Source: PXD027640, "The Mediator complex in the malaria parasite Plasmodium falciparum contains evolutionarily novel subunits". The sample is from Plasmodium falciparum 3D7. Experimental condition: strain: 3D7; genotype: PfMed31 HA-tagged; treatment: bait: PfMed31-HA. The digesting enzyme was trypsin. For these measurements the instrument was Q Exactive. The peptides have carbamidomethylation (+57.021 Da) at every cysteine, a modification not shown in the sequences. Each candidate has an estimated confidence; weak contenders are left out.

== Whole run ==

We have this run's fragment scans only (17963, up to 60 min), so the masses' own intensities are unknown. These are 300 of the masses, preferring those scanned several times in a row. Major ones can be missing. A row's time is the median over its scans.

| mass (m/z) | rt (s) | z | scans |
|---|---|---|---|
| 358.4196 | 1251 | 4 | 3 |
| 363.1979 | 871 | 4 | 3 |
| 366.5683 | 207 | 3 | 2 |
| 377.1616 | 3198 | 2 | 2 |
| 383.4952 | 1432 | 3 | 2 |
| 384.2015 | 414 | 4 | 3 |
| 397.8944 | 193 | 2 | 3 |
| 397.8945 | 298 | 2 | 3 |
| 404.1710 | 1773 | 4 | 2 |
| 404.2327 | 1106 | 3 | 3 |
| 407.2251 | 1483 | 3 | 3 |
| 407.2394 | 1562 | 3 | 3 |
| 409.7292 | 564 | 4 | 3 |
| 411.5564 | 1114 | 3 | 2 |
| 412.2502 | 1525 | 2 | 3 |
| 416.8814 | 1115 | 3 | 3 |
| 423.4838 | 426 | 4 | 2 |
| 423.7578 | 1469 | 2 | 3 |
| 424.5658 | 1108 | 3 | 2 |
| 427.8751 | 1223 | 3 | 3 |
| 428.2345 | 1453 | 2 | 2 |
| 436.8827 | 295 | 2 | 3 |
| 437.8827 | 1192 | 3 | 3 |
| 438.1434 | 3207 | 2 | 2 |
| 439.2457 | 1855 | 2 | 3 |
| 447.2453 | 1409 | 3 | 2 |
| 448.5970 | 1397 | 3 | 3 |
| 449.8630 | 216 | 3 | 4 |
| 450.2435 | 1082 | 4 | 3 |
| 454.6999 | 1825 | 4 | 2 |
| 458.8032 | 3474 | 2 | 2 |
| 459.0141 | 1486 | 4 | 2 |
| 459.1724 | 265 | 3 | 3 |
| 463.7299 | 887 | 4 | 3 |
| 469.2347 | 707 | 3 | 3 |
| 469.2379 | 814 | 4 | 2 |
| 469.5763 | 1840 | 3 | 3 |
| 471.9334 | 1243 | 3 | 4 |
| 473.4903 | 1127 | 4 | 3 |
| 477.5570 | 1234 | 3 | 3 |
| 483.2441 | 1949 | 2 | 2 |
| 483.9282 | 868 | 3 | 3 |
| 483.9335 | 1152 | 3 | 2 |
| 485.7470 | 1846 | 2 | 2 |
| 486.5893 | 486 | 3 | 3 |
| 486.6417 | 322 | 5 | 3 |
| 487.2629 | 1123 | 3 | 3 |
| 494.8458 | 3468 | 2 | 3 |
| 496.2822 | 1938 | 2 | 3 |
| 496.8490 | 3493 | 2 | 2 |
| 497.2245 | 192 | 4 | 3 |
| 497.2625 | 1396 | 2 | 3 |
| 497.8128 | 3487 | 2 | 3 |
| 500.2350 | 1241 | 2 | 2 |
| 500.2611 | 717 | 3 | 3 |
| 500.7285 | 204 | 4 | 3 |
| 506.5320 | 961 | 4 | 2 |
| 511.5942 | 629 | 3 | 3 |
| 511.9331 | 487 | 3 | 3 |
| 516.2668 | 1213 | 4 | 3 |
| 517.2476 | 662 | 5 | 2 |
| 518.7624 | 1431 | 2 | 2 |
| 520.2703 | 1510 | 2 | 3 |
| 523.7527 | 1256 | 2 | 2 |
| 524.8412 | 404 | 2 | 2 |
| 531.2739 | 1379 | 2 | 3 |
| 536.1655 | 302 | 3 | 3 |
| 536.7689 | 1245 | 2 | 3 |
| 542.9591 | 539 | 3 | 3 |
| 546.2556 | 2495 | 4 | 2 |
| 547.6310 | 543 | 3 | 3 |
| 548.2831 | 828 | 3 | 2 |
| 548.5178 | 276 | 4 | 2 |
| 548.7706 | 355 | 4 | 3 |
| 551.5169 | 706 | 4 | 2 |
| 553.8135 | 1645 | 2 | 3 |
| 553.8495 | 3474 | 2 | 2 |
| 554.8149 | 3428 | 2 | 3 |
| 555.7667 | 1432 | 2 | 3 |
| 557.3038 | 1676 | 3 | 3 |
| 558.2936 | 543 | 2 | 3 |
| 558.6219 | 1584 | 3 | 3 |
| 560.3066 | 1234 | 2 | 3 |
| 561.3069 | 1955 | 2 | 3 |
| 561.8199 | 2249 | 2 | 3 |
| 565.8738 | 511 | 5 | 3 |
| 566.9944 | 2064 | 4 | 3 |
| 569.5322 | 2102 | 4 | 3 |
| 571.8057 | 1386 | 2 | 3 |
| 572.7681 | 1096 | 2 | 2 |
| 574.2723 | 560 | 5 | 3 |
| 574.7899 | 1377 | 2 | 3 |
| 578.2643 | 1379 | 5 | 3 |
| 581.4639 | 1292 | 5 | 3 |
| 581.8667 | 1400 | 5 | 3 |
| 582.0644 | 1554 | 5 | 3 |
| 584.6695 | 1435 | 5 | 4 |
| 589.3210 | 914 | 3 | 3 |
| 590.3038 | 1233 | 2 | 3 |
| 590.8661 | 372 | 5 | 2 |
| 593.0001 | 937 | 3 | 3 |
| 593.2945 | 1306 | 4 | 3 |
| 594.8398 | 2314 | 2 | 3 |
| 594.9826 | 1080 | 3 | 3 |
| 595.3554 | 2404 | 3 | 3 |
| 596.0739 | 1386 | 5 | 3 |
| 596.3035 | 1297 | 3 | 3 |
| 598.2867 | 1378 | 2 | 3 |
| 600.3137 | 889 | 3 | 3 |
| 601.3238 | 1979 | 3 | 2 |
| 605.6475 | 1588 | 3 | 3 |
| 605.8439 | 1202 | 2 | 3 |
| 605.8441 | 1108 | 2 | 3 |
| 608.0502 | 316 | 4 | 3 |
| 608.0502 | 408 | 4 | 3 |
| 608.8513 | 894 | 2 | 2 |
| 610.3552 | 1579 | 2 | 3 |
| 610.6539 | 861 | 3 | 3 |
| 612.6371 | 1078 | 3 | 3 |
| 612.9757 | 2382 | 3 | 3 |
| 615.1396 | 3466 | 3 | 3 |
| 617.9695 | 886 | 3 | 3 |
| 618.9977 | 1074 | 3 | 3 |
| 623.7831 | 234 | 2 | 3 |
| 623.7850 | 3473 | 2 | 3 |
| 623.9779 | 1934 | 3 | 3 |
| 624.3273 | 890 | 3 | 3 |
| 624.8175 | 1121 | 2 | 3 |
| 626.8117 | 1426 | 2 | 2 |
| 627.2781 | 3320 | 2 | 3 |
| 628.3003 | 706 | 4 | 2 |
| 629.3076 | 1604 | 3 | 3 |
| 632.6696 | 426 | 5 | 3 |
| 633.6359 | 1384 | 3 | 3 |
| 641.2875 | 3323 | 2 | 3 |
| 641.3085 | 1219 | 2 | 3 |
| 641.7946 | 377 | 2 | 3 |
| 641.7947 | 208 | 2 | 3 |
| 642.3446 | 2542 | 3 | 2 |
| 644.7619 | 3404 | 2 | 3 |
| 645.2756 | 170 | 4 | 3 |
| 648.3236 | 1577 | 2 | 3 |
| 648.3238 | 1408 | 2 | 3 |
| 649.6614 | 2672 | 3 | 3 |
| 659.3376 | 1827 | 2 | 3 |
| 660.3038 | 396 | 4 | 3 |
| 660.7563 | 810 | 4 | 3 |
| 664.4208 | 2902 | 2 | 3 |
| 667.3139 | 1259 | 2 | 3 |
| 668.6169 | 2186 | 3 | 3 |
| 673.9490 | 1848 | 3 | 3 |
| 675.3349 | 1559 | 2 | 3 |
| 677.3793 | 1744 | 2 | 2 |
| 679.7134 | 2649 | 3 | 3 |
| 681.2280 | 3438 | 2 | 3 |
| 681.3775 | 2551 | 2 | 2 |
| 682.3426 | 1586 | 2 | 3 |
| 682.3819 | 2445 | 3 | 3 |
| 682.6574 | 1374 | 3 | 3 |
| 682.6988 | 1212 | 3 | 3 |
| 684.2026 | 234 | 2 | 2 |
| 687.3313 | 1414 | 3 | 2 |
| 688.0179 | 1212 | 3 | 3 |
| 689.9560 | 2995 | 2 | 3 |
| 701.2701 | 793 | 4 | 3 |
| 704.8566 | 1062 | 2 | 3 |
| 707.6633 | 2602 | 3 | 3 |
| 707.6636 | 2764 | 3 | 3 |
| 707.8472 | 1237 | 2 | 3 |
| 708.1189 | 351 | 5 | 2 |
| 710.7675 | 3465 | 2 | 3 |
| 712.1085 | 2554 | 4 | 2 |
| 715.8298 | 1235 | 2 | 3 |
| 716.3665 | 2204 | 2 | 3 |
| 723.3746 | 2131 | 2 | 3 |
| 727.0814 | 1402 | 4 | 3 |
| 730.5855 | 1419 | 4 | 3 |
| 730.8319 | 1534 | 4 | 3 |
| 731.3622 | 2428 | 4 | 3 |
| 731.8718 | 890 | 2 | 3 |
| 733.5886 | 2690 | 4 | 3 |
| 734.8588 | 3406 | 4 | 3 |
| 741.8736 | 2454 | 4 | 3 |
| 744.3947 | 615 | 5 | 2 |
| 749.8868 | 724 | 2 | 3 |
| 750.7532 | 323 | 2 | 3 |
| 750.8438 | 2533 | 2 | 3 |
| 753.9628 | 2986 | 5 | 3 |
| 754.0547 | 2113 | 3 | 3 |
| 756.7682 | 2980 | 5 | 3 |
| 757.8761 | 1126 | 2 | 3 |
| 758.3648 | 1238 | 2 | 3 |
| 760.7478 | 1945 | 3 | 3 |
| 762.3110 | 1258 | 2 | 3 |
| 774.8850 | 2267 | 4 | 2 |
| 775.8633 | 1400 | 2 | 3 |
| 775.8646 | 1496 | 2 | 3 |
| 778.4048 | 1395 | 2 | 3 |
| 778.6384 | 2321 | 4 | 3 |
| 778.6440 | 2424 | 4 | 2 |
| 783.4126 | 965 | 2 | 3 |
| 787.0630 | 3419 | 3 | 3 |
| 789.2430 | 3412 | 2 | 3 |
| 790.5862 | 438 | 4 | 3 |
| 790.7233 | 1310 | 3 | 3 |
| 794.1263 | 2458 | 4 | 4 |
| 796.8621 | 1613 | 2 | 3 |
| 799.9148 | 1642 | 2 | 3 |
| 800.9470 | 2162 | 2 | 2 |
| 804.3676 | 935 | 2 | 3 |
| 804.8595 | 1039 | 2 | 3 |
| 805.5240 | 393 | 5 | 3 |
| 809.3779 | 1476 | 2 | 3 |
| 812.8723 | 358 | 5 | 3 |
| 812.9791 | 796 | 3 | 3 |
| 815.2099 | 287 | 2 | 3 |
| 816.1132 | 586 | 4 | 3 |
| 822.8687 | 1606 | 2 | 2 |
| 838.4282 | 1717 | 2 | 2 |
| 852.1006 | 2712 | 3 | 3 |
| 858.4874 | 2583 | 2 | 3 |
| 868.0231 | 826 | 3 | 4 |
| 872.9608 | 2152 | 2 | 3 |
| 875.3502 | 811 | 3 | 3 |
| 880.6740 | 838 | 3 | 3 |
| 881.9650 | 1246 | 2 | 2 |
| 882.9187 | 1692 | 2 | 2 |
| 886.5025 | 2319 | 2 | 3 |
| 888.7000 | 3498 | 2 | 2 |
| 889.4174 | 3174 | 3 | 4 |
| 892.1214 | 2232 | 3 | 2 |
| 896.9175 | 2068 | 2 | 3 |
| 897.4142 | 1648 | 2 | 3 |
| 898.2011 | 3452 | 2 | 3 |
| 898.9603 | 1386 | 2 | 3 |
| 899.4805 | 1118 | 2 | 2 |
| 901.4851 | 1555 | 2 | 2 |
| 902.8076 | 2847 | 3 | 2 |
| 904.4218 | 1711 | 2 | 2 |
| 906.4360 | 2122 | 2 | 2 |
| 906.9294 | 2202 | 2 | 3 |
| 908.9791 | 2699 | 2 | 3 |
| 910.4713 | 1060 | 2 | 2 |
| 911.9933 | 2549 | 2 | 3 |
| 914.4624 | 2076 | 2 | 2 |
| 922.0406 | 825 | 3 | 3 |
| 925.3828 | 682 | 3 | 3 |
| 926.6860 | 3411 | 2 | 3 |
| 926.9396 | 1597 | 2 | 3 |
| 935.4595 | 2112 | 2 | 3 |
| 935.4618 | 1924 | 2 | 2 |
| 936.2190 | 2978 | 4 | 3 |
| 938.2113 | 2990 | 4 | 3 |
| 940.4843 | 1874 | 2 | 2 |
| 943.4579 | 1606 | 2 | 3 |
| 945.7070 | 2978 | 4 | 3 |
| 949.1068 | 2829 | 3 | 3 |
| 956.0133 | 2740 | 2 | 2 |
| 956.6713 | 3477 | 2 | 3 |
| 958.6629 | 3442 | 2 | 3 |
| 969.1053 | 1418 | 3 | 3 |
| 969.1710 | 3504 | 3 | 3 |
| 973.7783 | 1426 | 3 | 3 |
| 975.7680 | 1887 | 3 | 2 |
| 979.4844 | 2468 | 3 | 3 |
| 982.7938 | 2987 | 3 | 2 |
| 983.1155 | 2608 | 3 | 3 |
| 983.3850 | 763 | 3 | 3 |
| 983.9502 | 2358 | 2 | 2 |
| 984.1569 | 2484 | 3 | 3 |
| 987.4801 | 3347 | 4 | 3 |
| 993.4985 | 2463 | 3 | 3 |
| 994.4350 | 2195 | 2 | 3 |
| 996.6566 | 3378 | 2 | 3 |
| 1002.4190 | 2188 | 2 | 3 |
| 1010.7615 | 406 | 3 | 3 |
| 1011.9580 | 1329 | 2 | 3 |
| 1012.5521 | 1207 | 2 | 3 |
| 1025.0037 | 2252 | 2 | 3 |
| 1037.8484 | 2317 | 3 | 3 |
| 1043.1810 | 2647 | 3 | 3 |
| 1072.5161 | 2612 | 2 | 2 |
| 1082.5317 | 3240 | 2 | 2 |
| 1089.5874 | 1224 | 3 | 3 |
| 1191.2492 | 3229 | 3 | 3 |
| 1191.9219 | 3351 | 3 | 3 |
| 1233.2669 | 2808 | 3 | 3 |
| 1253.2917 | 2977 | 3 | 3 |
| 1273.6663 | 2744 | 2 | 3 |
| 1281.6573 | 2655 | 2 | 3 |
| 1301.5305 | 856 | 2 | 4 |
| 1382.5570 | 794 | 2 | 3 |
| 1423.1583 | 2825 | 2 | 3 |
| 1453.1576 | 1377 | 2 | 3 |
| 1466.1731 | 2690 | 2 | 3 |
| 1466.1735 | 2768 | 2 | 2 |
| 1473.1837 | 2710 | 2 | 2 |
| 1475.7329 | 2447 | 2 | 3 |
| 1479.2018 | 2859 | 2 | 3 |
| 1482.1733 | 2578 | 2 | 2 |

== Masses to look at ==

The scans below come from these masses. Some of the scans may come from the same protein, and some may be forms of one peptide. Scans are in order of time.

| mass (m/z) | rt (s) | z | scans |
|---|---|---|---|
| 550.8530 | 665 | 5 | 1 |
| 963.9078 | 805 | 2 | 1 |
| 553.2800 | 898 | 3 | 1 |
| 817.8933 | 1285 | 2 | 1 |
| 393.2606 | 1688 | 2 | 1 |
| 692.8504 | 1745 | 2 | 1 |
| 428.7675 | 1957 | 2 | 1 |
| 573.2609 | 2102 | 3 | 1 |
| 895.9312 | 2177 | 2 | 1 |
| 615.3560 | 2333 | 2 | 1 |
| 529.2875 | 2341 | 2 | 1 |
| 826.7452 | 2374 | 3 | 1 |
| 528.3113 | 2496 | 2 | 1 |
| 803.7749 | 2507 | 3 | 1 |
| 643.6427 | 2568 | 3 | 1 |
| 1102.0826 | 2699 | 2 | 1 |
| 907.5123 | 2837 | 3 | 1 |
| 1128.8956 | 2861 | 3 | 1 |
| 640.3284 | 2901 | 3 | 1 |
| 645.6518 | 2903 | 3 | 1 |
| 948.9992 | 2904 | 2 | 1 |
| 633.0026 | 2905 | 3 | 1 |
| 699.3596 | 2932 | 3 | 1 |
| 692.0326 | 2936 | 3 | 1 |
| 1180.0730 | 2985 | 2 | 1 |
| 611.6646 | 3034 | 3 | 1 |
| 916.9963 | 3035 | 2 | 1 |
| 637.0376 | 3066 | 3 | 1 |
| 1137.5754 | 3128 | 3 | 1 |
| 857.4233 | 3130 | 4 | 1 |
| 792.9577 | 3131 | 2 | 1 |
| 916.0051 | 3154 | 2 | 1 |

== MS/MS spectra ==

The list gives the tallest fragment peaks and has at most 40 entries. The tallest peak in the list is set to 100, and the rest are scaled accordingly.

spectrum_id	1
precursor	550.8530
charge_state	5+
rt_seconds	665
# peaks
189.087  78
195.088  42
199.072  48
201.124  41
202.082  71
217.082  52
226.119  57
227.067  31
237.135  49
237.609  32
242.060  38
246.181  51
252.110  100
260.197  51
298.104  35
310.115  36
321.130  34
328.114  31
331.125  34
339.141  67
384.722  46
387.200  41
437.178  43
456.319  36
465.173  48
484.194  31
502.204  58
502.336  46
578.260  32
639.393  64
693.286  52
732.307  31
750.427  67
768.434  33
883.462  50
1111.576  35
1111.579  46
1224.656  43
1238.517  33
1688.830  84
Annotated peaks: no ion series assigned
Proposed peptide: unknown

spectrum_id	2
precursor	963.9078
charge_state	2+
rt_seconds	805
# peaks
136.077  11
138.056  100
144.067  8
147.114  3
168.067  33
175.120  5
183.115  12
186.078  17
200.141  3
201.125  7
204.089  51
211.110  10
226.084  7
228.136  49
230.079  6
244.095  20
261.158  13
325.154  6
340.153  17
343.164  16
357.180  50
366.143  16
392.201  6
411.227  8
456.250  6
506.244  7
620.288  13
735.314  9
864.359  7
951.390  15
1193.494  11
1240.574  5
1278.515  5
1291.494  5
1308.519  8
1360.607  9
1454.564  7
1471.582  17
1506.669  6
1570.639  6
Annotated peaks: 357.180 b3, 228.136 b2, 244.095 internal-NE, 340.153 b3-17, 1471.582 y12, 343.164 internal-NEV, 951.390 y8, 261.158 y2, 620.288 y5, 1193.494 y10, 136.077 imm. Y, 211.110 b2-17, 735.314 y6, 1308.519 y11, 226.084 internal-NE-18, 1454.564 y12-17, 864.359 y7, 506.244 y4, 392.201 y3, 230.079 internal-DN, 456.250 b4, 325.154 internal-NEV-18, 1291.494 y11-17, 147.114 y1, 200.141 a2
Proposed peptide: LNEVYDNQSEDNNMNK 99%

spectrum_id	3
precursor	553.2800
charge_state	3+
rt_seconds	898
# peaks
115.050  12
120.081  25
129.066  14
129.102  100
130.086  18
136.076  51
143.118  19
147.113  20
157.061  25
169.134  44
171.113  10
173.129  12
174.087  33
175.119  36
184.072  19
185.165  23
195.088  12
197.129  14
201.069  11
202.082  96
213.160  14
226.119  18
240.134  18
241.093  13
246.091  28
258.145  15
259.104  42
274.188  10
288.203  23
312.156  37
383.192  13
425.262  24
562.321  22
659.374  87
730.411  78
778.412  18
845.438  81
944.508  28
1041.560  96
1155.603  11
Annotated peaks: 1041.560 y9, 202.082 b2, 659.374 y5, 845.438 y7, 730.411 y6, 169.134 internal-PV-28, 259.104 b3, 312.156 internal-PVD, 175.119 y1, 174.087 a2, 246.091 internal-MN, 944.508 y8, 425.262 y3, 288.203 y2, 562.321 y4, 143.118 internal-GI-28, 184.072 b2-18, 240.134 internal-SGI-18, 258.145 internal-SGI, 197.129 internal-PV, 241.093 b3-18, 383.192 internal-PVDA, 1155.603 y10, 171.113 internal-GI
Proposed peptide: NSGIMNPVDAPHHLR 99%

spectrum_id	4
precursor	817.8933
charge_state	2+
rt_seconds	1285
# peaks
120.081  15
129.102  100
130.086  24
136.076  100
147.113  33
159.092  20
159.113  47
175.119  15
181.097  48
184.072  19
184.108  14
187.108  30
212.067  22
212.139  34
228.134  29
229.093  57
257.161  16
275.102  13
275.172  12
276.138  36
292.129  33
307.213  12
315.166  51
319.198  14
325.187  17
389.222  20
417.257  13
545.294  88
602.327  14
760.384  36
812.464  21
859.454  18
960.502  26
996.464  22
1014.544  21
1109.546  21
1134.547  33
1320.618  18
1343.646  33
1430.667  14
Annotated peaks: 136.076 imm. Y, 129.102 y1-18, 147.113 y1, 292.129 b2, 1343.646 y11, 130.086 y1-17, 996.464 y8, 1109.546 y9, 120.081 imm. F, 275.102 b2-17
Proposed peptide: YQSFINDDETFKK 90%

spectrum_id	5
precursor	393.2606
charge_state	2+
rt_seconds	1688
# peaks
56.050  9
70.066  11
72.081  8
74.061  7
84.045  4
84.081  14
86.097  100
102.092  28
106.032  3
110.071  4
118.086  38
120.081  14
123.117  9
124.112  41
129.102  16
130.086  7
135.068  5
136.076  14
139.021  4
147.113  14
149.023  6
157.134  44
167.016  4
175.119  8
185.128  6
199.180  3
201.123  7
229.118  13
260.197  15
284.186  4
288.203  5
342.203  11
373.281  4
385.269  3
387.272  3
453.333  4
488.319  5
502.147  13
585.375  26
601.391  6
Annotated peaks: 86.097 imm. L/I, 157.134 a2, 129.102 y1-18, 260.197 y2, 84.081 imm. K-17, 147.113 y1, 342.203 internal-LDI, 130.086 y1-17, 185.128 b2, 601.391 y5, 373.281 y3
Proposed peptide: ALDIILK 25% or AIDILLK 25% or ALDLLIK 25% or ALDILIK 25%
Mass alone cannot separate the I and L versions.

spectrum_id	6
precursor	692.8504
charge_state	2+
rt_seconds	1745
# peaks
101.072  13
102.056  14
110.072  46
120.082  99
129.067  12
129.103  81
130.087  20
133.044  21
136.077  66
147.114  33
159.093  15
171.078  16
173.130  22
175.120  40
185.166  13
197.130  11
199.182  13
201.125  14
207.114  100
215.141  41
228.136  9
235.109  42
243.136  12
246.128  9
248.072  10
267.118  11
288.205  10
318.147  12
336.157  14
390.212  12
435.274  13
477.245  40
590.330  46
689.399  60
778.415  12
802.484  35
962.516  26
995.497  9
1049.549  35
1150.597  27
Annotated peaks: 207.114 a2, 120.082 imm. F, 689.399 y6, 590.330 y5, 235.109 b2, 175.120 y1, 477.245 y4, 802.484 y7, 1049.549 y9, 1150.597 y10, 962.516 y8, 173.130 internal-LS-28, 133.044 imm. C(cam), 201.125 internal-LS, 336.157 b3, 390.212 y3, 318.147 b3-18, 248.072 internal-SC, 995.497 b9
Proposed peptide: SFTSCIVLSTNR 99%

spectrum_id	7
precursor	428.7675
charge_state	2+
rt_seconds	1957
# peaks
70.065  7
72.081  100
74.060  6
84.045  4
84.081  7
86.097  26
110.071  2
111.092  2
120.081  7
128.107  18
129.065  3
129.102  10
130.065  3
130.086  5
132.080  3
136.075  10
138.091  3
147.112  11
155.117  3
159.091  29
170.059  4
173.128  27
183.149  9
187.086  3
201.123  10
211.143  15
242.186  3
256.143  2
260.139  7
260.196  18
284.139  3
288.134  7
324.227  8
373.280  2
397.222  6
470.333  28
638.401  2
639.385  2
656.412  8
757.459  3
Annotated peaks: 72.081 imm. V, 159.091 imm. W, 470.333 y4, 173.128 a2, 86.097 imm. L/I, 260.196 y2, 211.143 internal-PI, 147.112 y1, 129.102 y1-18, 201.123 b2, 183.149 internal-PI-28, 324.227 internal-PIL, 656.412 y5, 84.081 imm. K-17, 260.139 internal-TW-28, 70.065 imm. P, 288.134 internal-TW, 397.222 internal-WPI, 74.060 imm. T, 130.086 y1-17, 284.139 internal-WP, 242.186 y2-18, 757.459 y6, 373.280 y3, 256.143 internal-WP-28, 639.385 y5-17
Proposed peptide: VTWPILK 99%

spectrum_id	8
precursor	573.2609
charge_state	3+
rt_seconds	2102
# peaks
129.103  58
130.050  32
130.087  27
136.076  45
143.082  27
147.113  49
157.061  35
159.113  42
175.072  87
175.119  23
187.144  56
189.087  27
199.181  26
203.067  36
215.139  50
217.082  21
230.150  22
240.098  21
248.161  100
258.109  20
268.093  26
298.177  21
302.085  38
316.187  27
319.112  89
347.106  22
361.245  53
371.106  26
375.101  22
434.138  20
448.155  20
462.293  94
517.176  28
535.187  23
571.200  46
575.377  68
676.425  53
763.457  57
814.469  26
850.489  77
Annotated peaks: no ion series assigned
Proposed peptide: no confident match

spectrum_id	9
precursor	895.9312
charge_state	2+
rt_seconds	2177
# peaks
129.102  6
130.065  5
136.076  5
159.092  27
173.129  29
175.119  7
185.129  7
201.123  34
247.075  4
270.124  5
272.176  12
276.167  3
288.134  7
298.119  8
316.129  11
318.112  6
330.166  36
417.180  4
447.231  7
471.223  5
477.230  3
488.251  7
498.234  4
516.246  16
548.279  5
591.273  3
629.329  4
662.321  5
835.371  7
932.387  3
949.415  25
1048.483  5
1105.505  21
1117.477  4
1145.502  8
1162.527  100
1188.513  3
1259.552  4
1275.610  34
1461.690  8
Annotated peaks: no ion series assigned
Proposed peptide: unknown
Some peaks fit a peptide that may have been co-isolated: IAMDVAASEFYNSENK [z=2] - 185.129 b2, 477.230 y4, 591.273 y5, 1117.477 y9, 1188.513 y10, 1259.552 y11

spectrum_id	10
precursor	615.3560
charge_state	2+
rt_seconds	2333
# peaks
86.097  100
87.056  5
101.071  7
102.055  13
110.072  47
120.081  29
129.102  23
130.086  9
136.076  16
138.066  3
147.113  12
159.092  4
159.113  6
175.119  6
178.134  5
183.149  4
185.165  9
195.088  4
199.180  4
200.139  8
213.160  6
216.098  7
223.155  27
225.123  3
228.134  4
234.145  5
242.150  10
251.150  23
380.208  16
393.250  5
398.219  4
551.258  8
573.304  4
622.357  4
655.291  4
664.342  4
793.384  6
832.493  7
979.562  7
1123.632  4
Annotated peaks: 86.097 imm. L/I, 110.072 imm. H, 120.081 imm. F, 223.155 a2, 129.102 y1-18, 251.150 b2, 380.208 b3-18, 147.113 y1, 130.086 y1-17, 216.098 internal-TN, 832.493 y7, 979.562 y8, 87.056 imm. N, 622.357 y5, 398.219 b3, 573.304 internal-PITNF
Proposed peptide: HLFPITNFLK 90%

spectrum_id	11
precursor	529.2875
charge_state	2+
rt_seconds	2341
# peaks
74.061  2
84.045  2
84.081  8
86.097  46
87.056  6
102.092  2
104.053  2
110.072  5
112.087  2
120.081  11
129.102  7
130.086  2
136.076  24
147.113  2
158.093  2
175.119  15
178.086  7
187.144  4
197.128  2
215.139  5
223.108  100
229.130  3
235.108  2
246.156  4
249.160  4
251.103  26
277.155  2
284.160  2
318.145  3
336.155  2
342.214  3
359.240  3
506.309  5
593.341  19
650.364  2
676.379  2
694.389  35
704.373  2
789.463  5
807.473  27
Annotated peaks: 223.108 a2, 86.097 imm. L/I, 694.389 y6, 807.473 y7, 251.103 b2, 136.076 imm. Y, 593.341 y5, 175.119 y1, 120.081 imm. F, 506.309 y4, 215.139 internal-LT, 789.463 y7-18, 187.144 internal-LT-28, 249.160 internal-YL-28, 246.156 y2, 229.130 y2-17, 318.145 internal-TSF-18, 342.214 y3-17, 359.240 y3, 158.093 y1-17, 235.108 internal-SF, 74.061 imm. T, 336.155 internal-TSF, 277.155 internal-YL, 197.128 internal-LT-18, 112.087 imm. R-17, 676.379 y6-18
Proposed peptide: SYLTSFLAR 99%

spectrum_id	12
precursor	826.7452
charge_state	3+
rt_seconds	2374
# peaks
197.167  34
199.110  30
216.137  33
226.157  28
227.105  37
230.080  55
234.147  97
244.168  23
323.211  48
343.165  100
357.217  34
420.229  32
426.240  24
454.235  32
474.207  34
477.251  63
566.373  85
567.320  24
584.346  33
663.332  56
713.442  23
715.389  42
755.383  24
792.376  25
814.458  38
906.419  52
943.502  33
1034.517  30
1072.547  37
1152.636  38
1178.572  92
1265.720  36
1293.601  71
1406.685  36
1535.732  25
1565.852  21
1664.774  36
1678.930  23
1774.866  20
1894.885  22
Annotated peaks: 343.165 internal-IDN, 234.147 y2, 1178.572 y10, 1293.601 y11, 477.251 y4, 663.332 y5, 230.080 internal-DN, 906.419 y7, 715.389 b6, 814.458 b7, 1072.547 b9, 1406.685 y12, 1664.774 y14, 357.217 b3, 474.207 internal-DNLM, 216.137 y2-18, 943.502 b8, 584.346 b5, 420.229 y3, 454.235 b4-17, 1034.517 y8, 792.376 y6, 1535.732 y13, 567.320 b5-17, 1894.885 y16
Proposed peptide: KIDNLMVEELDGSKNEWGWSK 90%

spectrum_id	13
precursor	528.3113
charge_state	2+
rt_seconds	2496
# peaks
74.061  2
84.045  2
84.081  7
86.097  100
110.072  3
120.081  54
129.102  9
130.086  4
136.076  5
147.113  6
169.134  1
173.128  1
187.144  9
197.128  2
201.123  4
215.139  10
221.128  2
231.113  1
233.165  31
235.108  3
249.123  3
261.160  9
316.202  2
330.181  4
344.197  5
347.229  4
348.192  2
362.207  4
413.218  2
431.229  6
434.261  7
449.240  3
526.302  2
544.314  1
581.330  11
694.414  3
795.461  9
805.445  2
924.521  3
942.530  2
Annotated peaks: 86.097 imm. L/I, 120.081 imm. F, 233.165 a2, 581.330 y5, 215.139 internal-TI, 261.160 b2, 187.144 internal-TI-28, 795.461 y7, 129.102 y1-18, 84.081 imm. K-17, 434.261 y4, 147.113 y1, 344.197 b3-18, 362.207 b3, 347.229 y3, 201.123 internal-SI, 330.181 internal-IFS-18, 130.086 y1-17, 449.240 internal-TIFS, 694.414 y6, 235.108 internal-FS, 249.123 internal-FT, 924.521 y8-18, 942.530 y8, 348.192 internal-IFS, 197.128 internal-TI-18, 74.061 imm. T, 221.128 internal-FT-28, 231.113 internal-FT-18, 173.128 internal-SI-28
Proposed peptide: IFTIFSISK 99%

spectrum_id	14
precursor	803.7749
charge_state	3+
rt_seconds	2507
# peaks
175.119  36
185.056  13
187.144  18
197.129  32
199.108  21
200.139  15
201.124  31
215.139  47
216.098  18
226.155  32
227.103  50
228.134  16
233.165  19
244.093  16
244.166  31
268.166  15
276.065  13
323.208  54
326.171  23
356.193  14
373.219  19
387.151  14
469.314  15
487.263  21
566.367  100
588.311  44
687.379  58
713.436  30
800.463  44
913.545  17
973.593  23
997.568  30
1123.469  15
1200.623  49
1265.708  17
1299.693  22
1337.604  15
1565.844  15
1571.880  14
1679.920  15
Annotated peaks: 687.379 y6, 1200.623 y11, 215.139 b2, 588.311 y5, 800.463 y7, 175.119 y1, 197.129 b2-18, 201.124 internal-VT, 997.568 b10, 1299.693 y12, 487.263 y4, 199.108 internal-PT, 373.219 y3, 187.144 a2, 216.098 internal-TN, 913.545 y8, 228.134 internal-VQ, 200.139 internal-VQ-28, 268.166 b3-18, 387.151 internal-VGDD, 356.193 y3-17
Proposed peptide: LTAAIGKDVQIVGDDLLVTNPTR 90%

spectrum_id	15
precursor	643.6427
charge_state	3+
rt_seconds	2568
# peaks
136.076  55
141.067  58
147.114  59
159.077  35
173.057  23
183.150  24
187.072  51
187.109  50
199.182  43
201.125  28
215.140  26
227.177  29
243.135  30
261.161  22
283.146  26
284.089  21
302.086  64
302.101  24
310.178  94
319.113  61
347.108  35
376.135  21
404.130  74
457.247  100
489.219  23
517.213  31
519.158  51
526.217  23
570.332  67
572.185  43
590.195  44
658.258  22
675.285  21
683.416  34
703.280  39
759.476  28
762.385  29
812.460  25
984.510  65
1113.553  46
Annotated peaks: no ion series assigned
Proposed peptide: unassigned

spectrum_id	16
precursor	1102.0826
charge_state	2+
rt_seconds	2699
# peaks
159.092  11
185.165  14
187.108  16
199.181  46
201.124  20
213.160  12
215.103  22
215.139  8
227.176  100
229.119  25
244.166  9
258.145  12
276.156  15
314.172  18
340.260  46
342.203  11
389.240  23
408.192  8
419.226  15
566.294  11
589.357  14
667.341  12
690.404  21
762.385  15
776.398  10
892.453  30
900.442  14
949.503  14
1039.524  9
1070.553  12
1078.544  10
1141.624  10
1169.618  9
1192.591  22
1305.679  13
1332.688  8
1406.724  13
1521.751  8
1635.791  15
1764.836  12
Annotated peaks: 227.176 b2, 199.181 a2, 340.260 b3, 229.119 internal-VE, 389.240 y3, 1192.591 y10, 690.404 y6, 276.156 y2, 1635.791 y14, 589.357 y5, 185.165 internal-LV-28, 949.503 y8, 1305.679 y11, 1406.724 y12, 213.160 internal-LV, 258.145 y2-18, 1764.836 y15, 342.203 internal-LVE, 1078.544 y9, 215.139 internal-TL, 1521.751 y13
Proposed peptide: ILLVENDTLNECVTSIIEK 99%
Another precursor seems to contribute: ISRVEAEDLGVYYCWQGTHFPQTFGGGTK [z=3] - 201.124 b2, 419.226 y5, 566.294 y6, 667.341 y7, 892.453 y9, 900.442 b8, 1039.524 y10, 1070.553 b10, 1169.618 b11, 1332.688 b12

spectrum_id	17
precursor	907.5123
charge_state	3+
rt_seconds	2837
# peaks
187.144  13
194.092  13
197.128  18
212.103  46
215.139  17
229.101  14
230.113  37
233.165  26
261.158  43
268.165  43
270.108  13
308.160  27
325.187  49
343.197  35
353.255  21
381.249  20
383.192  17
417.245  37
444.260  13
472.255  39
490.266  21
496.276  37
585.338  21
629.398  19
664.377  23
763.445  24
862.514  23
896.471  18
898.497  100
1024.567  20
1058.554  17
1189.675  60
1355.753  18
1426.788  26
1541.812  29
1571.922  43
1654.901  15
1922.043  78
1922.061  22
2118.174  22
Annotated peaks: 898.497 y9, 1189.675 y23^2+, 325.187 b3-18, 212.103 b2-18, 261.158 y2, 268.165 internal-PGL, 472.255 b4-18, 496.276 internal-PGLID, 417.245 y4, 230.113 b2, 343.197 b3, 1541.812 y15, 1426.788 y14, 2118.174 y21, 1922.061 y19, 585.338 b5-18, 490.266 b4, 381.249 internal-PGLI, 629.398 y6, 1355.753 y13, 197.128 internal-PV, 215.139 internal-TI, 383.192 internal-PGDL, 1654.901 y16, 187.144 internal-TI-28, 270.108 internal-PGD
Proposed peptide: QTIFLPVPGLIDASELKPGDLVGVNK 99%

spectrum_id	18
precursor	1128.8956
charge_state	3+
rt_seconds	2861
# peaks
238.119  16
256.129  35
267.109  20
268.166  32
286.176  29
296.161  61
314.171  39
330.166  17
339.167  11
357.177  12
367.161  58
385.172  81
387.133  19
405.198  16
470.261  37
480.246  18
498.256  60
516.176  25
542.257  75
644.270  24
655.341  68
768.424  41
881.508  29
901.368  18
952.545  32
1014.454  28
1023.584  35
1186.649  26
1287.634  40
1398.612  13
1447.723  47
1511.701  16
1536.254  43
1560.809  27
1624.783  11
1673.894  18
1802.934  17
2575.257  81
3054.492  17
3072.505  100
Annotated peaks: 385.172 internal-PASE, 542.257 y4, 655.341 y5, 296.161 b3-18, 498.256 internal-PASEL, 1447.723 y12, 1536.254 y26^2+, 768.424 y6, 1287.634 y21^2+, 314.171 b3, 256.129 internal-PAS, 1023.584 y9, 952.545 y8, 881.508 y7, 286.176 a3, 1560.809 y13, 1186.649 y10, 516.176 internal-PECE, 644.270 internal-PECEK, 267.109 internal-HE, 387.133 internal-PEC, 1673.894 y14, 1802.934 y15, 330.166 internal-SEL, 3054.492 y26-17, 238.119 internal-PAS-18, 405.198 y3
Proposed peptide: [Acetyl]-ASIPASELPECEKQELLCTYAALILHEEK 95%

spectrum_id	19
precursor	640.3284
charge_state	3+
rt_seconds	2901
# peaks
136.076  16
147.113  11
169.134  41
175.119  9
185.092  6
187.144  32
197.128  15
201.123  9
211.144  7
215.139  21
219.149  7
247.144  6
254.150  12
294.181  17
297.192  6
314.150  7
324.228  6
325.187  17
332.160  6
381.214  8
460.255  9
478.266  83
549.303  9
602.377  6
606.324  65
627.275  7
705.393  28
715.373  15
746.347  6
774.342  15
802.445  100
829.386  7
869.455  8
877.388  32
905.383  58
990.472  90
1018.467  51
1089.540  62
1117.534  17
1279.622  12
Annotated peaks: 802.445 y8, 990.472 a8, 478.266 y4, 606.324 y6, 1089.540 a9, 905.383 b7, 1018.467 b8, 169.134 internal-VP-28, 877.388 a7, 705.393 y7, 1117.534 b9, 325.187 internal-PVGA, 294.181 y2, 774.342 b6, 197.128 internal-VP, 254.150 internal-PVG, 147.113 y1, 201.123 b2, 460.255 y4-18, 549.303 y5, 381.214 y3, 314.150 internal-PSF-18, 627.275 b5, 332.160 internal-PSF, 746.347 a6, 185.092 internal-PS
Proposed peptide: LSFQEFMIVPVGAPSFK plus a sodium ion in place of a proton (+21.982 Da), site not determined 90%

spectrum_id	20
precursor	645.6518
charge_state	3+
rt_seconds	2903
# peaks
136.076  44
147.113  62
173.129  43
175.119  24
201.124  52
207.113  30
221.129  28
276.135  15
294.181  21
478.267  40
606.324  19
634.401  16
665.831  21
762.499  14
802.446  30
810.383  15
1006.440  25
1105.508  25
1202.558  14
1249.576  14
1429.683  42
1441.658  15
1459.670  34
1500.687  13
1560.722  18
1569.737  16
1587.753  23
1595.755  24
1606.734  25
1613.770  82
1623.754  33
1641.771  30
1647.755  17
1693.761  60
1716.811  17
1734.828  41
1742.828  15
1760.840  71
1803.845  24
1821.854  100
Relative to scan 19, the neutral mass is about 15.97 Da heavier. Shared peaks include scan 19's b2, y1, y2, y4, y6 and y8.
Annotated peaks: 1821.854 y16, 1613.770 a15, 147.113 y1, 201.124 b2, 173.129 a2, 1734.828 y15, 478.267 y4, 1623.754 b15-18, 802.446 y8, 1641.771 b15, 1803.845 y16-18, 1587.753 y14, 294.181 y2, 606.324 y6, 1716.811 y15-18, 1569.737 y14-18, 276.135 internal-FQ
Proposed peptide: LSFQEFMIVPVGAPSFK and a calcium ion in place of two protons (+37.947 Da), position not fixed by the fragments 90%

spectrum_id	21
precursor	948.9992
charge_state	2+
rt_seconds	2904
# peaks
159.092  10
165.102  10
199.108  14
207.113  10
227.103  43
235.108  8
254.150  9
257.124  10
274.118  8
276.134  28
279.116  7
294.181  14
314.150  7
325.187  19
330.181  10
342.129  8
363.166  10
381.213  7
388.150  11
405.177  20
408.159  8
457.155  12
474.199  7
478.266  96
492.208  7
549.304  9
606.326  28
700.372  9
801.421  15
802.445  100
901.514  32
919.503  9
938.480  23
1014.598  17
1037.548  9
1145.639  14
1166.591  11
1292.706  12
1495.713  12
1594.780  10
Against scan 19, the neutral mass is about 21.98 Da lighter. Shared peaks include that scan's y2, y3, y4, y5, y6 and y8.
Annotated peaks: 802.445 y8, 478.266 y4, 901.514 y9, 276.134 internal-FQ, 606.326 y6, 405.177 internal-FQE, 325.187 internal-PVGA, 1014.598 y10, 294.181 y2, 1145.639 y11, 1292.706 y12, 330.181 b3-18, 363.166 internal-SFQ, 207.113 internal-SF-28, 549.304 y5, 254.150 internal-PVG, 235.108 internal-SF, 408.159 internal-EFM, 381.213 y3, 492.208 internal-SFQE, 279.116 internal-FM
Proposed peptide: LSFQEFMIVPVGAPSFK 99%
Another precursor seems to contribute: DDPEVQFSWFVDDVEVHTAQTQPR [z=3] - 457.155 b4, 700.372 y6, 801.421 y7, 938.480 y8, 1037.548 y9, 1166.591 y10, 1495.713 y13, 1594.780 y14

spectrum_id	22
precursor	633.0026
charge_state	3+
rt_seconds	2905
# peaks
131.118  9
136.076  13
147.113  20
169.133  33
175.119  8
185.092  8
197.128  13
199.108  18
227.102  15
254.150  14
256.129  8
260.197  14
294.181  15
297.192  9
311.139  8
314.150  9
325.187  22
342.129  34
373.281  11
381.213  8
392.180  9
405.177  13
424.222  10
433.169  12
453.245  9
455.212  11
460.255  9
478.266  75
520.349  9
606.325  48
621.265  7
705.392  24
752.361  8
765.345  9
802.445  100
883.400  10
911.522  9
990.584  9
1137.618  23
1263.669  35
The same neutral mass as scan 21, in a different charge state and at about the same time. Shared peaks include that scan's y2, y3, y4, y6 and y8.
Annotated peaks: 802.445 y8, 478.266 y4, 606.325 y6, 169.133 internal-VP-28, 705.392 y7, 325.187 internal-PVGA, 147.113 y1, 294.181 y2, 254.150 internal-PVG, 405.177 internal-FQE, 197.128 internal-VP, 883.400 b7, 460.255 y4-18, 752.361 b6, 185.092 internal-PS, 256.129 internal-APS, 381.213 y3
Proposed peptide: LSFQEFMIVPVGAPSFK 99%
Another precursor seems to contribute: AQGIATTIPEDLYFLIK [z=3] - 260.197 y2, 373.281 y3, 520.349 y4, 911.522 y7, 1137.618 y9

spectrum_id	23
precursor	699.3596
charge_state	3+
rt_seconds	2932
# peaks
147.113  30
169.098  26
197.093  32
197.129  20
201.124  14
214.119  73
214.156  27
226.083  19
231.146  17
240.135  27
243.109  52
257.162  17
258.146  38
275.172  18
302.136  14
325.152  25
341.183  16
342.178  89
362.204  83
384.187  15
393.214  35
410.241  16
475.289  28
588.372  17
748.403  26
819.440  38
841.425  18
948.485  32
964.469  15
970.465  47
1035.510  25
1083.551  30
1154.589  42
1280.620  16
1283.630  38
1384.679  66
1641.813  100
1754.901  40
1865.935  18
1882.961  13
Annotated peaks: 1641.813 y15, 342.178 b3, 362.204 y3, 214.119 b2, 1384.679 y12, 243.109 internal-NQ, 1754.901 y16, 819.440 y7, 1283.630 y11, 258.146 y2-17, 197.093 b2-17, 948.485 y8, 147.113 y1, 475.289 y4, 748.403 y6, 325.152 b3-17, 1035.510 b10, 1865.935 y17-17, 275.172 y2, 257.162 y2-18, 588.372 y5, 964.469 b9, 201.124 internal-SI, 1882.961 y17
Proposed peptide: VNQIGSITEAIEACLLSQK plus a sodium ion in place of a proton (+21.982 Da), site not determined 90%

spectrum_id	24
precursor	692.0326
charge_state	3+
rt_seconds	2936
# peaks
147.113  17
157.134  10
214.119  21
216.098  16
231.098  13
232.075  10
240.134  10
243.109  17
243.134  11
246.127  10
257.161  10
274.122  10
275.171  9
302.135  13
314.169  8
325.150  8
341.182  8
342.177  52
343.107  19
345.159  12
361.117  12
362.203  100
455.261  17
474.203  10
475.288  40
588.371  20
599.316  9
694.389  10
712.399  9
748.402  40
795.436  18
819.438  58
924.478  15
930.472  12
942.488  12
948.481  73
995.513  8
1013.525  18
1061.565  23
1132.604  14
Against scan 23, this peptide measures about 21.98 Da lighter. Recurring here: scan 23's y1, y2, y3, y4, y5, y6, y7 and y8. Shifted by that mass: that scan's b9 to 942.488, b10 to 1013.525.
Annotated peaks: 362.203 y3, 948.481 y8, 819.438 y7, 342.177 b3, 748.402 y6, 475.288 y4, 1061.565 y9, 214.119 b2, 588.371 y5, 343.107 internal-EAC-18, 795.436 b8-18, 1013.525 b10, 243.109 internal-NQ, 455.261 b4, 147.113 y1, 216.098 internal-SQ, 924.478 b9-18, 1132.604 y10, 302.135 internal-TEA, 231.098 internal-TE, 361.117 internal-EAC, 345.159 internal-ACL, 942.488 b9, 930.472 y8-18, 243.134 internal-IE, 274.122 internal-CL, 694.389 b7-18, 257.161 y2-18, 232.075 internal-AC, 246.127 internal-CL-28, 474.203 internal-IEAC, 275.171 y2, 712.399 b7, 599.316 b6, 995.513 b10-18, 314.169 internal-EAI, 325.150 b3-17
Proposed peptide: VNQIGSITEAIEACLLSQK 99%

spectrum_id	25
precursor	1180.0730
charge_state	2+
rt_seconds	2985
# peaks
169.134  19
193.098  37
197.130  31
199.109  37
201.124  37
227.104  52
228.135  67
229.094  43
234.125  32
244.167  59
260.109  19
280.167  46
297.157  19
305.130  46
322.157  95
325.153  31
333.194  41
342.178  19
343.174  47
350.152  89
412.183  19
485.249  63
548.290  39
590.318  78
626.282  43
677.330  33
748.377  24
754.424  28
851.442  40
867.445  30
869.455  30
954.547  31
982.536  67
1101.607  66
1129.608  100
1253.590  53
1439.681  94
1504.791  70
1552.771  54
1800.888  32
Annotated peaks: 1439.681 y12, 1552.771 y13, 1253.590 y10, 229.094 b3, 548.290 y4, 677.330 y5, 325.153 b4-17, 748.377 y6, 412.183 b5-17, 342.178 b4
Proposed peptide: GNGLSYDVISVIDNYAECIQK isolated at M+1 90%

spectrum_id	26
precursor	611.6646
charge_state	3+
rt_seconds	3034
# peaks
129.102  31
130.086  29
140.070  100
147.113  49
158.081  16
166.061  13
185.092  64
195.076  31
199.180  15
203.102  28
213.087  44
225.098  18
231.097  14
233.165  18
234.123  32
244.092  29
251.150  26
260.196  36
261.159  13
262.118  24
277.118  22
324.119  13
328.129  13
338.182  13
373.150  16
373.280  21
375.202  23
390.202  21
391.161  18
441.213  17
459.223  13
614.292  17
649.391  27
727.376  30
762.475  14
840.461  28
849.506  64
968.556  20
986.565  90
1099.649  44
Annotated peaks: 986.565 y8, 849.506 y7, 147.113 y1, 1099.649 y9, 213.087 b2-18, 260.196 y2, 234.123 internal-NF-28, 129.102 y1-18, 130.086 y1-17, 244.092 internal-EN, 203.102 a2, 649.391 y5, 251.150 internal-IH, 262.118 internal-NF, 375.202 internal-NFI, 277.118 internal-FE, 390.202 internal-IFE, 373.280 y3, 968.556 y8-18, 233.165 internal-FI-28, 391.161 internal-ENF, 225.098 internal-HS, 373.150 internal-ENF-18, 762.475 y6, 231.097 b2, 338.182 internal-IHS, 261.159 internal-FI
Proposed peptide: ETENFIIHSIFELLK 99%

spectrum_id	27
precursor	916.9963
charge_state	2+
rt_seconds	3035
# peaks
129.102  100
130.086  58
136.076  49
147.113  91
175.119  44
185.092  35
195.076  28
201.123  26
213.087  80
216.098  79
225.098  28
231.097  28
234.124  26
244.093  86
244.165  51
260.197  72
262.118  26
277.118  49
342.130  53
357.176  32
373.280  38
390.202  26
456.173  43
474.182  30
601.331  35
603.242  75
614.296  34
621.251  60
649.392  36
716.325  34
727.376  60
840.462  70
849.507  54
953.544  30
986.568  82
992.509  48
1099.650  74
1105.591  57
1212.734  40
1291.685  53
The same neutral mass as scan 26, in a different charge state and at about the same time. Shared peaks include scan 26's b2, y1, y2, y3, y5, y7, y8 and y9.
Annotated peaks: 129.102 y1-18, 147.113 y1, 244.093 internal-EN, 986.568 y8, 213.087 b2-18, 216.098 internal-EN-28, 603.242 b5-18, 1099.650 y9, 260.197 y2, 621.251 b5, 130.086 y1-17, 849.507 y7, 342.130 b3-18, 277.118 internal-FE, 456.173 b4-18, 1212.734 y10, 373.280 y3, 649.392 y5, 716.325 b6-18, 474.182 b4, 225.098 internal-HS, 231.097 b2, 390.202 internal-IFE, 234.124 internal-NF-28, 262.118 internal-NF, 201.123 internal-SI
Proposed peptide: ETENFIIHSIFELLK 99%

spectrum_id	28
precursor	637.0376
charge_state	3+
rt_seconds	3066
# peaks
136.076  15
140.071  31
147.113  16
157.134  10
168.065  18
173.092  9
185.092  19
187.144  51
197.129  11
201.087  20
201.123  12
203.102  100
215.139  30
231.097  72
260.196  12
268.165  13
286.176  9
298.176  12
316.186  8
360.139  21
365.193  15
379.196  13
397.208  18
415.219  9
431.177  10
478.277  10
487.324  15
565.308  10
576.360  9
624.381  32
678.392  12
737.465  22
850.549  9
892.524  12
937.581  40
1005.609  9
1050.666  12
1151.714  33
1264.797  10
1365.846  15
Annotated peaks: 203.102 a2, 231.097 b2, 187.144 y3^2+, 937.581 y8, 1151.714 y10, 624.381 y5, 215.139 internal-IT, 737.465 y6, 360.139 b3, 201.087 internal-EA, 147.113 y1, 1365.846 y12, 487.324 y4, 365.193 internal-LHN, 268.165 internal-AIT-18, 260.196 y2, 1050.666 y9, 201.123 internal-LS, 298.176 internal-TIT-18, 197.129 internal-IT-18, 1264.797 y11, 431.177 b4, 478.277 internal-LLHN, 286.176 internal-AIT, 850.549 y7, 576.360 y10^2+, 173.092 internal-EA-28, 415.219 internal-EAIT, 316.186 internal-TIT
Proposed peptide: TEEAITITLSLLHNILK 99%

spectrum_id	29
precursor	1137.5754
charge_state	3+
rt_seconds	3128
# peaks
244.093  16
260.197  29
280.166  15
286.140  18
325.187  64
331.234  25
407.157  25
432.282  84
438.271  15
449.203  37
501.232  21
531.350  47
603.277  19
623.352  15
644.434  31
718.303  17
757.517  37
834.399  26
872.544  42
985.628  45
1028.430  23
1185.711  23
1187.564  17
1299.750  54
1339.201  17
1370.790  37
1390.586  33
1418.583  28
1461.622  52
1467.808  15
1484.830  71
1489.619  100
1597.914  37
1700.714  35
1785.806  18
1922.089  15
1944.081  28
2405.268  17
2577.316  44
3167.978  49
Annotated peaks: 1489.619 b15, 432.282 y4, 1484.830 y14, 325.187 internal-PNI, 1299.750 y12, 1461.622 a15, 531.350 y5, 985.628 y9, 2577.316 y25, 872.544 y8, 1597.914 y15, 449.203 b4, 1370.790 y13, 757.517 y7, 1700.714 b17, 1390.586 a14, 644.434 y6, 260.197 y2, 1418.583 b14, 834.399 b8, 331.234 y3, 1185.711 y11, 603.277 b6-18, 286.140 internal-GID, 718.303 b7-17, 2405.268 y23, 244.093 internal-NE, 438.271 internal-PNIL, 1467.808 y14-17, 1922.089 y18, 623.352 internal-PNILNA
Proposed peptide: YGIDATNVGDEGGFAPNILNANEALDLLVTAIK with a sodium ion in place of a proton (+21.982 Da); the site is not settled 90%

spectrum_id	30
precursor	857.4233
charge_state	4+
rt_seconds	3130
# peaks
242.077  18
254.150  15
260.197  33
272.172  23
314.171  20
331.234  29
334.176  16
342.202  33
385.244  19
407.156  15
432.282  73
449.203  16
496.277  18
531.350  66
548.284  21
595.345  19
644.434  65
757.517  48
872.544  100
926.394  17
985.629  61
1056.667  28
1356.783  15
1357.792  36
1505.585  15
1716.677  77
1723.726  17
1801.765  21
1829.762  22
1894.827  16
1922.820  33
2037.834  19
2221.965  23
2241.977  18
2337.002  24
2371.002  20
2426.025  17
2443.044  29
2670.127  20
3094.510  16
Annotated peaks: 872.544 y8, 1716.677 b17, 432.282 y4, 531.350 y5, 644.434 y6, 985.629 y9, 757.517 y7, 342.202 internal-LDL, 260.197 y2, 331.234 y3, 1056.667 y10, 1829.762 b18, 1801.765 a18, 314.171 internal-EAL, 2371.002 b23, 385.244 internal-LVTA, 2241.977 b22, 449.203 b4, 334.176 b3, 1505.585 b15
Proposed peptide: YGIDATNVGDEGGFAPNILNANEALDLLVTAIK plus a calcium ion in place of two protons (+37.947 Da), site not determined 40% or something unlisted 60%

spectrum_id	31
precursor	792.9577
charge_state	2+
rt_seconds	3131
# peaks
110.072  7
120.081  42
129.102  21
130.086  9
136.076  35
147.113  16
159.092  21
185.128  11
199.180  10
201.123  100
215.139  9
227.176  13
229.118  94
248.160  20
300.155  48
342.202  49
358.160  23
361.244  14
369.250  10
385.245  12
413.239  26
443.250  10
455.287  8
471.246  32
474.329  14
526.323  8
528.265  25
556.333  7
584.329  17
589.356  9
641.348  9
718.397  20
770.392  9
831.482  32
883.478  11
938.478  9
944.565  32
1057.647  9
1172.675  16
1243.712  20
Annotated peaks: 201.123 a2, 229.118 b2, 342.202 b3, 300.155 internal-IAD, 831.482 y7, 944.565 y8, 471.246 internal-IIED, 413.239 b4, 528.265 b5, 358.160 internal-IED, 129.102 y1-18, 718.397 y6, 1243.712 y11, 248.160 y2, 1172.675 y10, 147.113 y1, 361.244 y3, 474.329 y4, 227.176 internal-II, 385.245 a4, 185.128 internal-IA, 199.180 internal-II-28, 443.250 internal-DIIT, 130.086 y1-17, 1057.647 y9, 641.348 b6, 589.356 y5, 215.139 internal-IT, 455.287 internal-DIII
Proposed peptide: DIIADIIIEDIITK 99%

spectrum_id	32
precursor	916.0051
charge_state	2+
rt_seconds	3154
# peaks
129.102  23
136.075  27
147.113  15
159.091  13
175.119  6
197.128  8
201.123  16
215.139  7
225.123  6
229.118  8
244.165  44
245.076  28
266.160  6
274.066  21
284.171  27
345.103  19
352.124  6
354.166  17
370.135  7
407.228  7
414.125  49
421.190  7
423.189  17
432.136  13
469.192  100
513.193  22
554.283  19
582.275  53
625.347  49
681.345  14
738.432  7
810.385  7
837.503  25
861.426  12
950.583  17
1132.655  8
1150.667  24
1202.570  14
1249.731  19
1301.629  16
Annotated peaks: 469.192 b4, 582.275 b5, 625.347 y5, 245.076 internal-ED, 284.171 y2, 837.503 y7, 1150.667 y10, 129.102 y1-18, 554.283 a5, 1249.731 y11, 950.583 y8, 354.166 b3, 201.123 internal-DL-28, 147.113 y1, 681.345 b6, 1132.655 y10-18, 197.128 a2, 229.118 internal-DL, 810.385 b7, 738.432 y6, 225.123 b2, 266.160 y2-18
Proposed peptide: [Gln->pyro-Glu]-QIEDLVEAIVLPMLHK 99%

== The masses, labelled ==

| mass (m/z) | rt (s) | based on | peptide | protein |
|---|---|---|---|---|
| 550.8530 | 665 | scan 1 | unassigned | - |
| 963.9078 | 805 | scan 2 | LNEVYDNQSEDNNMNK | Ras-related protein Rab-11B (C0H5G2) |
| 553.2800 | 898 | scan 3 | NSGIMNPVDAPHHLR | RNA methyltransferase, putative (Q8ILD7) |
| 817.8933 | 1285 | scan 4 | YQSFINDDETFKK | Mannose-6-phosphate isomerase, putative (Q8IAL6) |
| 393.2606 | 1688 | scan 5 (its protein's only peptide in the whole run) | ALDIILK (I or L uncertain) | Erythrocyte membrane protein 1, PfEMP1 (Q8IBX0) (rests on one peptide) |
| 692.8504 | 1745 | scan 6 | SFTSCIVLSTNR | Mannose-6-phosphate isomerase, putative (Q8IAL6) |
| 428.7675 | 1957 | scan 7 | VTWPILK | Single-strand telomeric DNA-binding protein GBP2, putative (Q8IJX3) |
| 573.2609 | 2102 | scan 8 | unassigned | - |
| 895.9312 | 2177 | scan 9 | unassigned | - |
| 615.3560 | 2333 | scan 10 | HLFPITNFLK | RNA methyltransferase, putative (Q8ILD7) |
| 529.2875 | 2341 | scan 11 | SYLTSFLAR | RNA methyltransferase, putative (Q8ILD7) |
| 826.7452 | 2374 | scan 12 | KIDNLMVEELDGSKNEWGWSK | ENO |
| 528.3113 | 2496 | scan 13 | IFTIFSISK | RNA methyltransferase, putative (Q8ILD7) |
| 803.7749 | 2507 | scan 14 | LTAAIGKDVQIVGDDLLVTNPTR | ENO |
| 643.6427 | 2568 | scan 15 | unassigned | - |
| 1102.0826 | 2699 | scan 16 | ILLVENDTLNECVTSIIEK | Mannose-6-phosphate isomerase, putative (Q8IAL6) |
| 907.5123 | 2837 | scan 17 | QTIFLPVPGLIDASELKPGDLVGVNK | 26S protease regulatory subunit 6A, putative (Q8II60) |
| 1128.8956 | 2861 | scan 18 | [Acetyl]-ASIPASELPECEKQELLCTYAALILHEEK | 60S acidic ribosomal protein P1, putative (Q8IIX0) |
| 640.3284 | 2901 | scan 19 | LSFQEFMIVPVGAPSFK and a sodium ion in place of a proton (+21.982 Da), position not fixed by the fragments | ENO |
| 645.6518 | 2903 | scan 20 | LSFQEFMIVPVGAPSFK with a calcium ion in place of two protons (+37.947 Da) (unlocalised) | ENO |
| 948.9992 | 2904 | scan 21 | LSFQEFMIVPVGAPSFK | ENO |
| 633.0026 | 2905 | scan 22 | LSFQEFMIVPVGAPSFK | ENO |
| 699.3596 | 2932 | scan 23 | VNQIGSITEAIEACLLSQK + a sodium ion in place of a proton (+21.982 Da) (site open) | ENO |
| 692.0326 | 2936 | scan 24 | VNQIGSITEAIEACLLSQK | ENO |
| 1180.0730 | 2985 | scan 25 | GNGLSYDVISVIDNYAECIQK isolated at M+1 | Mannose-6-phosphate isomerase, putative (Q8IAL6) |
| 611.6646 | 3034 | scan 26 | ETENFIIHSIFELLK | Mannose-6-phosphate isomerase, putative (Q8IAL6) |
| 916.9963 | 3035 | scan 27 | ETENFIIHSIFELLK | Mannose-6-phosphate isomerase, putative (Q8IAL6) |
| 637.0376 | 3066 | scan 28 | TEEAITITLSLLHNILK | RNA methyltransferase, putative (Q8ILD7) |
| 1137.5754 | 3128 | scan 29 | YGIDATNVGDEGGFAPNILNANEALDLLVTAIK, carrying a sodium ion in place of a proton (+21.982 Da) at an undetermined site | ENO |
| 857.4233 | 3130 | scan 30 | YGIDATNVGDEGGFAPNILNANEALDLLVTAIK, carrying a calcium ion in place of two protons (+37.947 Da) at an undetermined site (only a guess) | ENO, if the peptide is right |
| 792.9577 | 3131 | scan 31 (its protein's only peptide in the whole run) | DIIADIIIEDIITK | Conserved oligomeric Golgi complex subunit 2, putative (Q8II59) (rests on one peptide) |
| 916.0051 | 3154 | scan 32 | [Gln->pyro-Glu]-QIEDLVEAIVLPMLHK | 26S protease regulatory subunit 6A, putative (Q8II60) |

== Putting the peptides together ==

- Scans 3, 10, 11, 13 and 28: 5 peptides of RNA methyltransferase, putative (PF3D7_1432500, Q8ILD7). These scans cover residues 104-121, 219-243 and 428-444 of its 444 residues.
- Scans 4, 6, 16, 25, 26 and 27: 5 peptides of Mannose-6-phosphate isomerase, putative (PF3D7_0801800, Q8IAL6). These scans cover residues 521-541, 751-769, 773-785, 806-820 and 944-955 of its 1011 residues.
- Scans 12, 14, 19, 20, 21, 22, 23, 24 and 29: 5 peptides of Enolase (ENO, Q8IJN7). These scans cover residues 89-109, 171-187, 208-240, 318-340 and 357-375 of its 446 residues. Scan 30 may belong here too.
- Scans 17 and 32: 2 peptides of 26S protease regulatory subunit 6A, putative (PF3D7_1130400, Q8II60). These scans cover residues 130-155 and 194-209 of its 439 residues.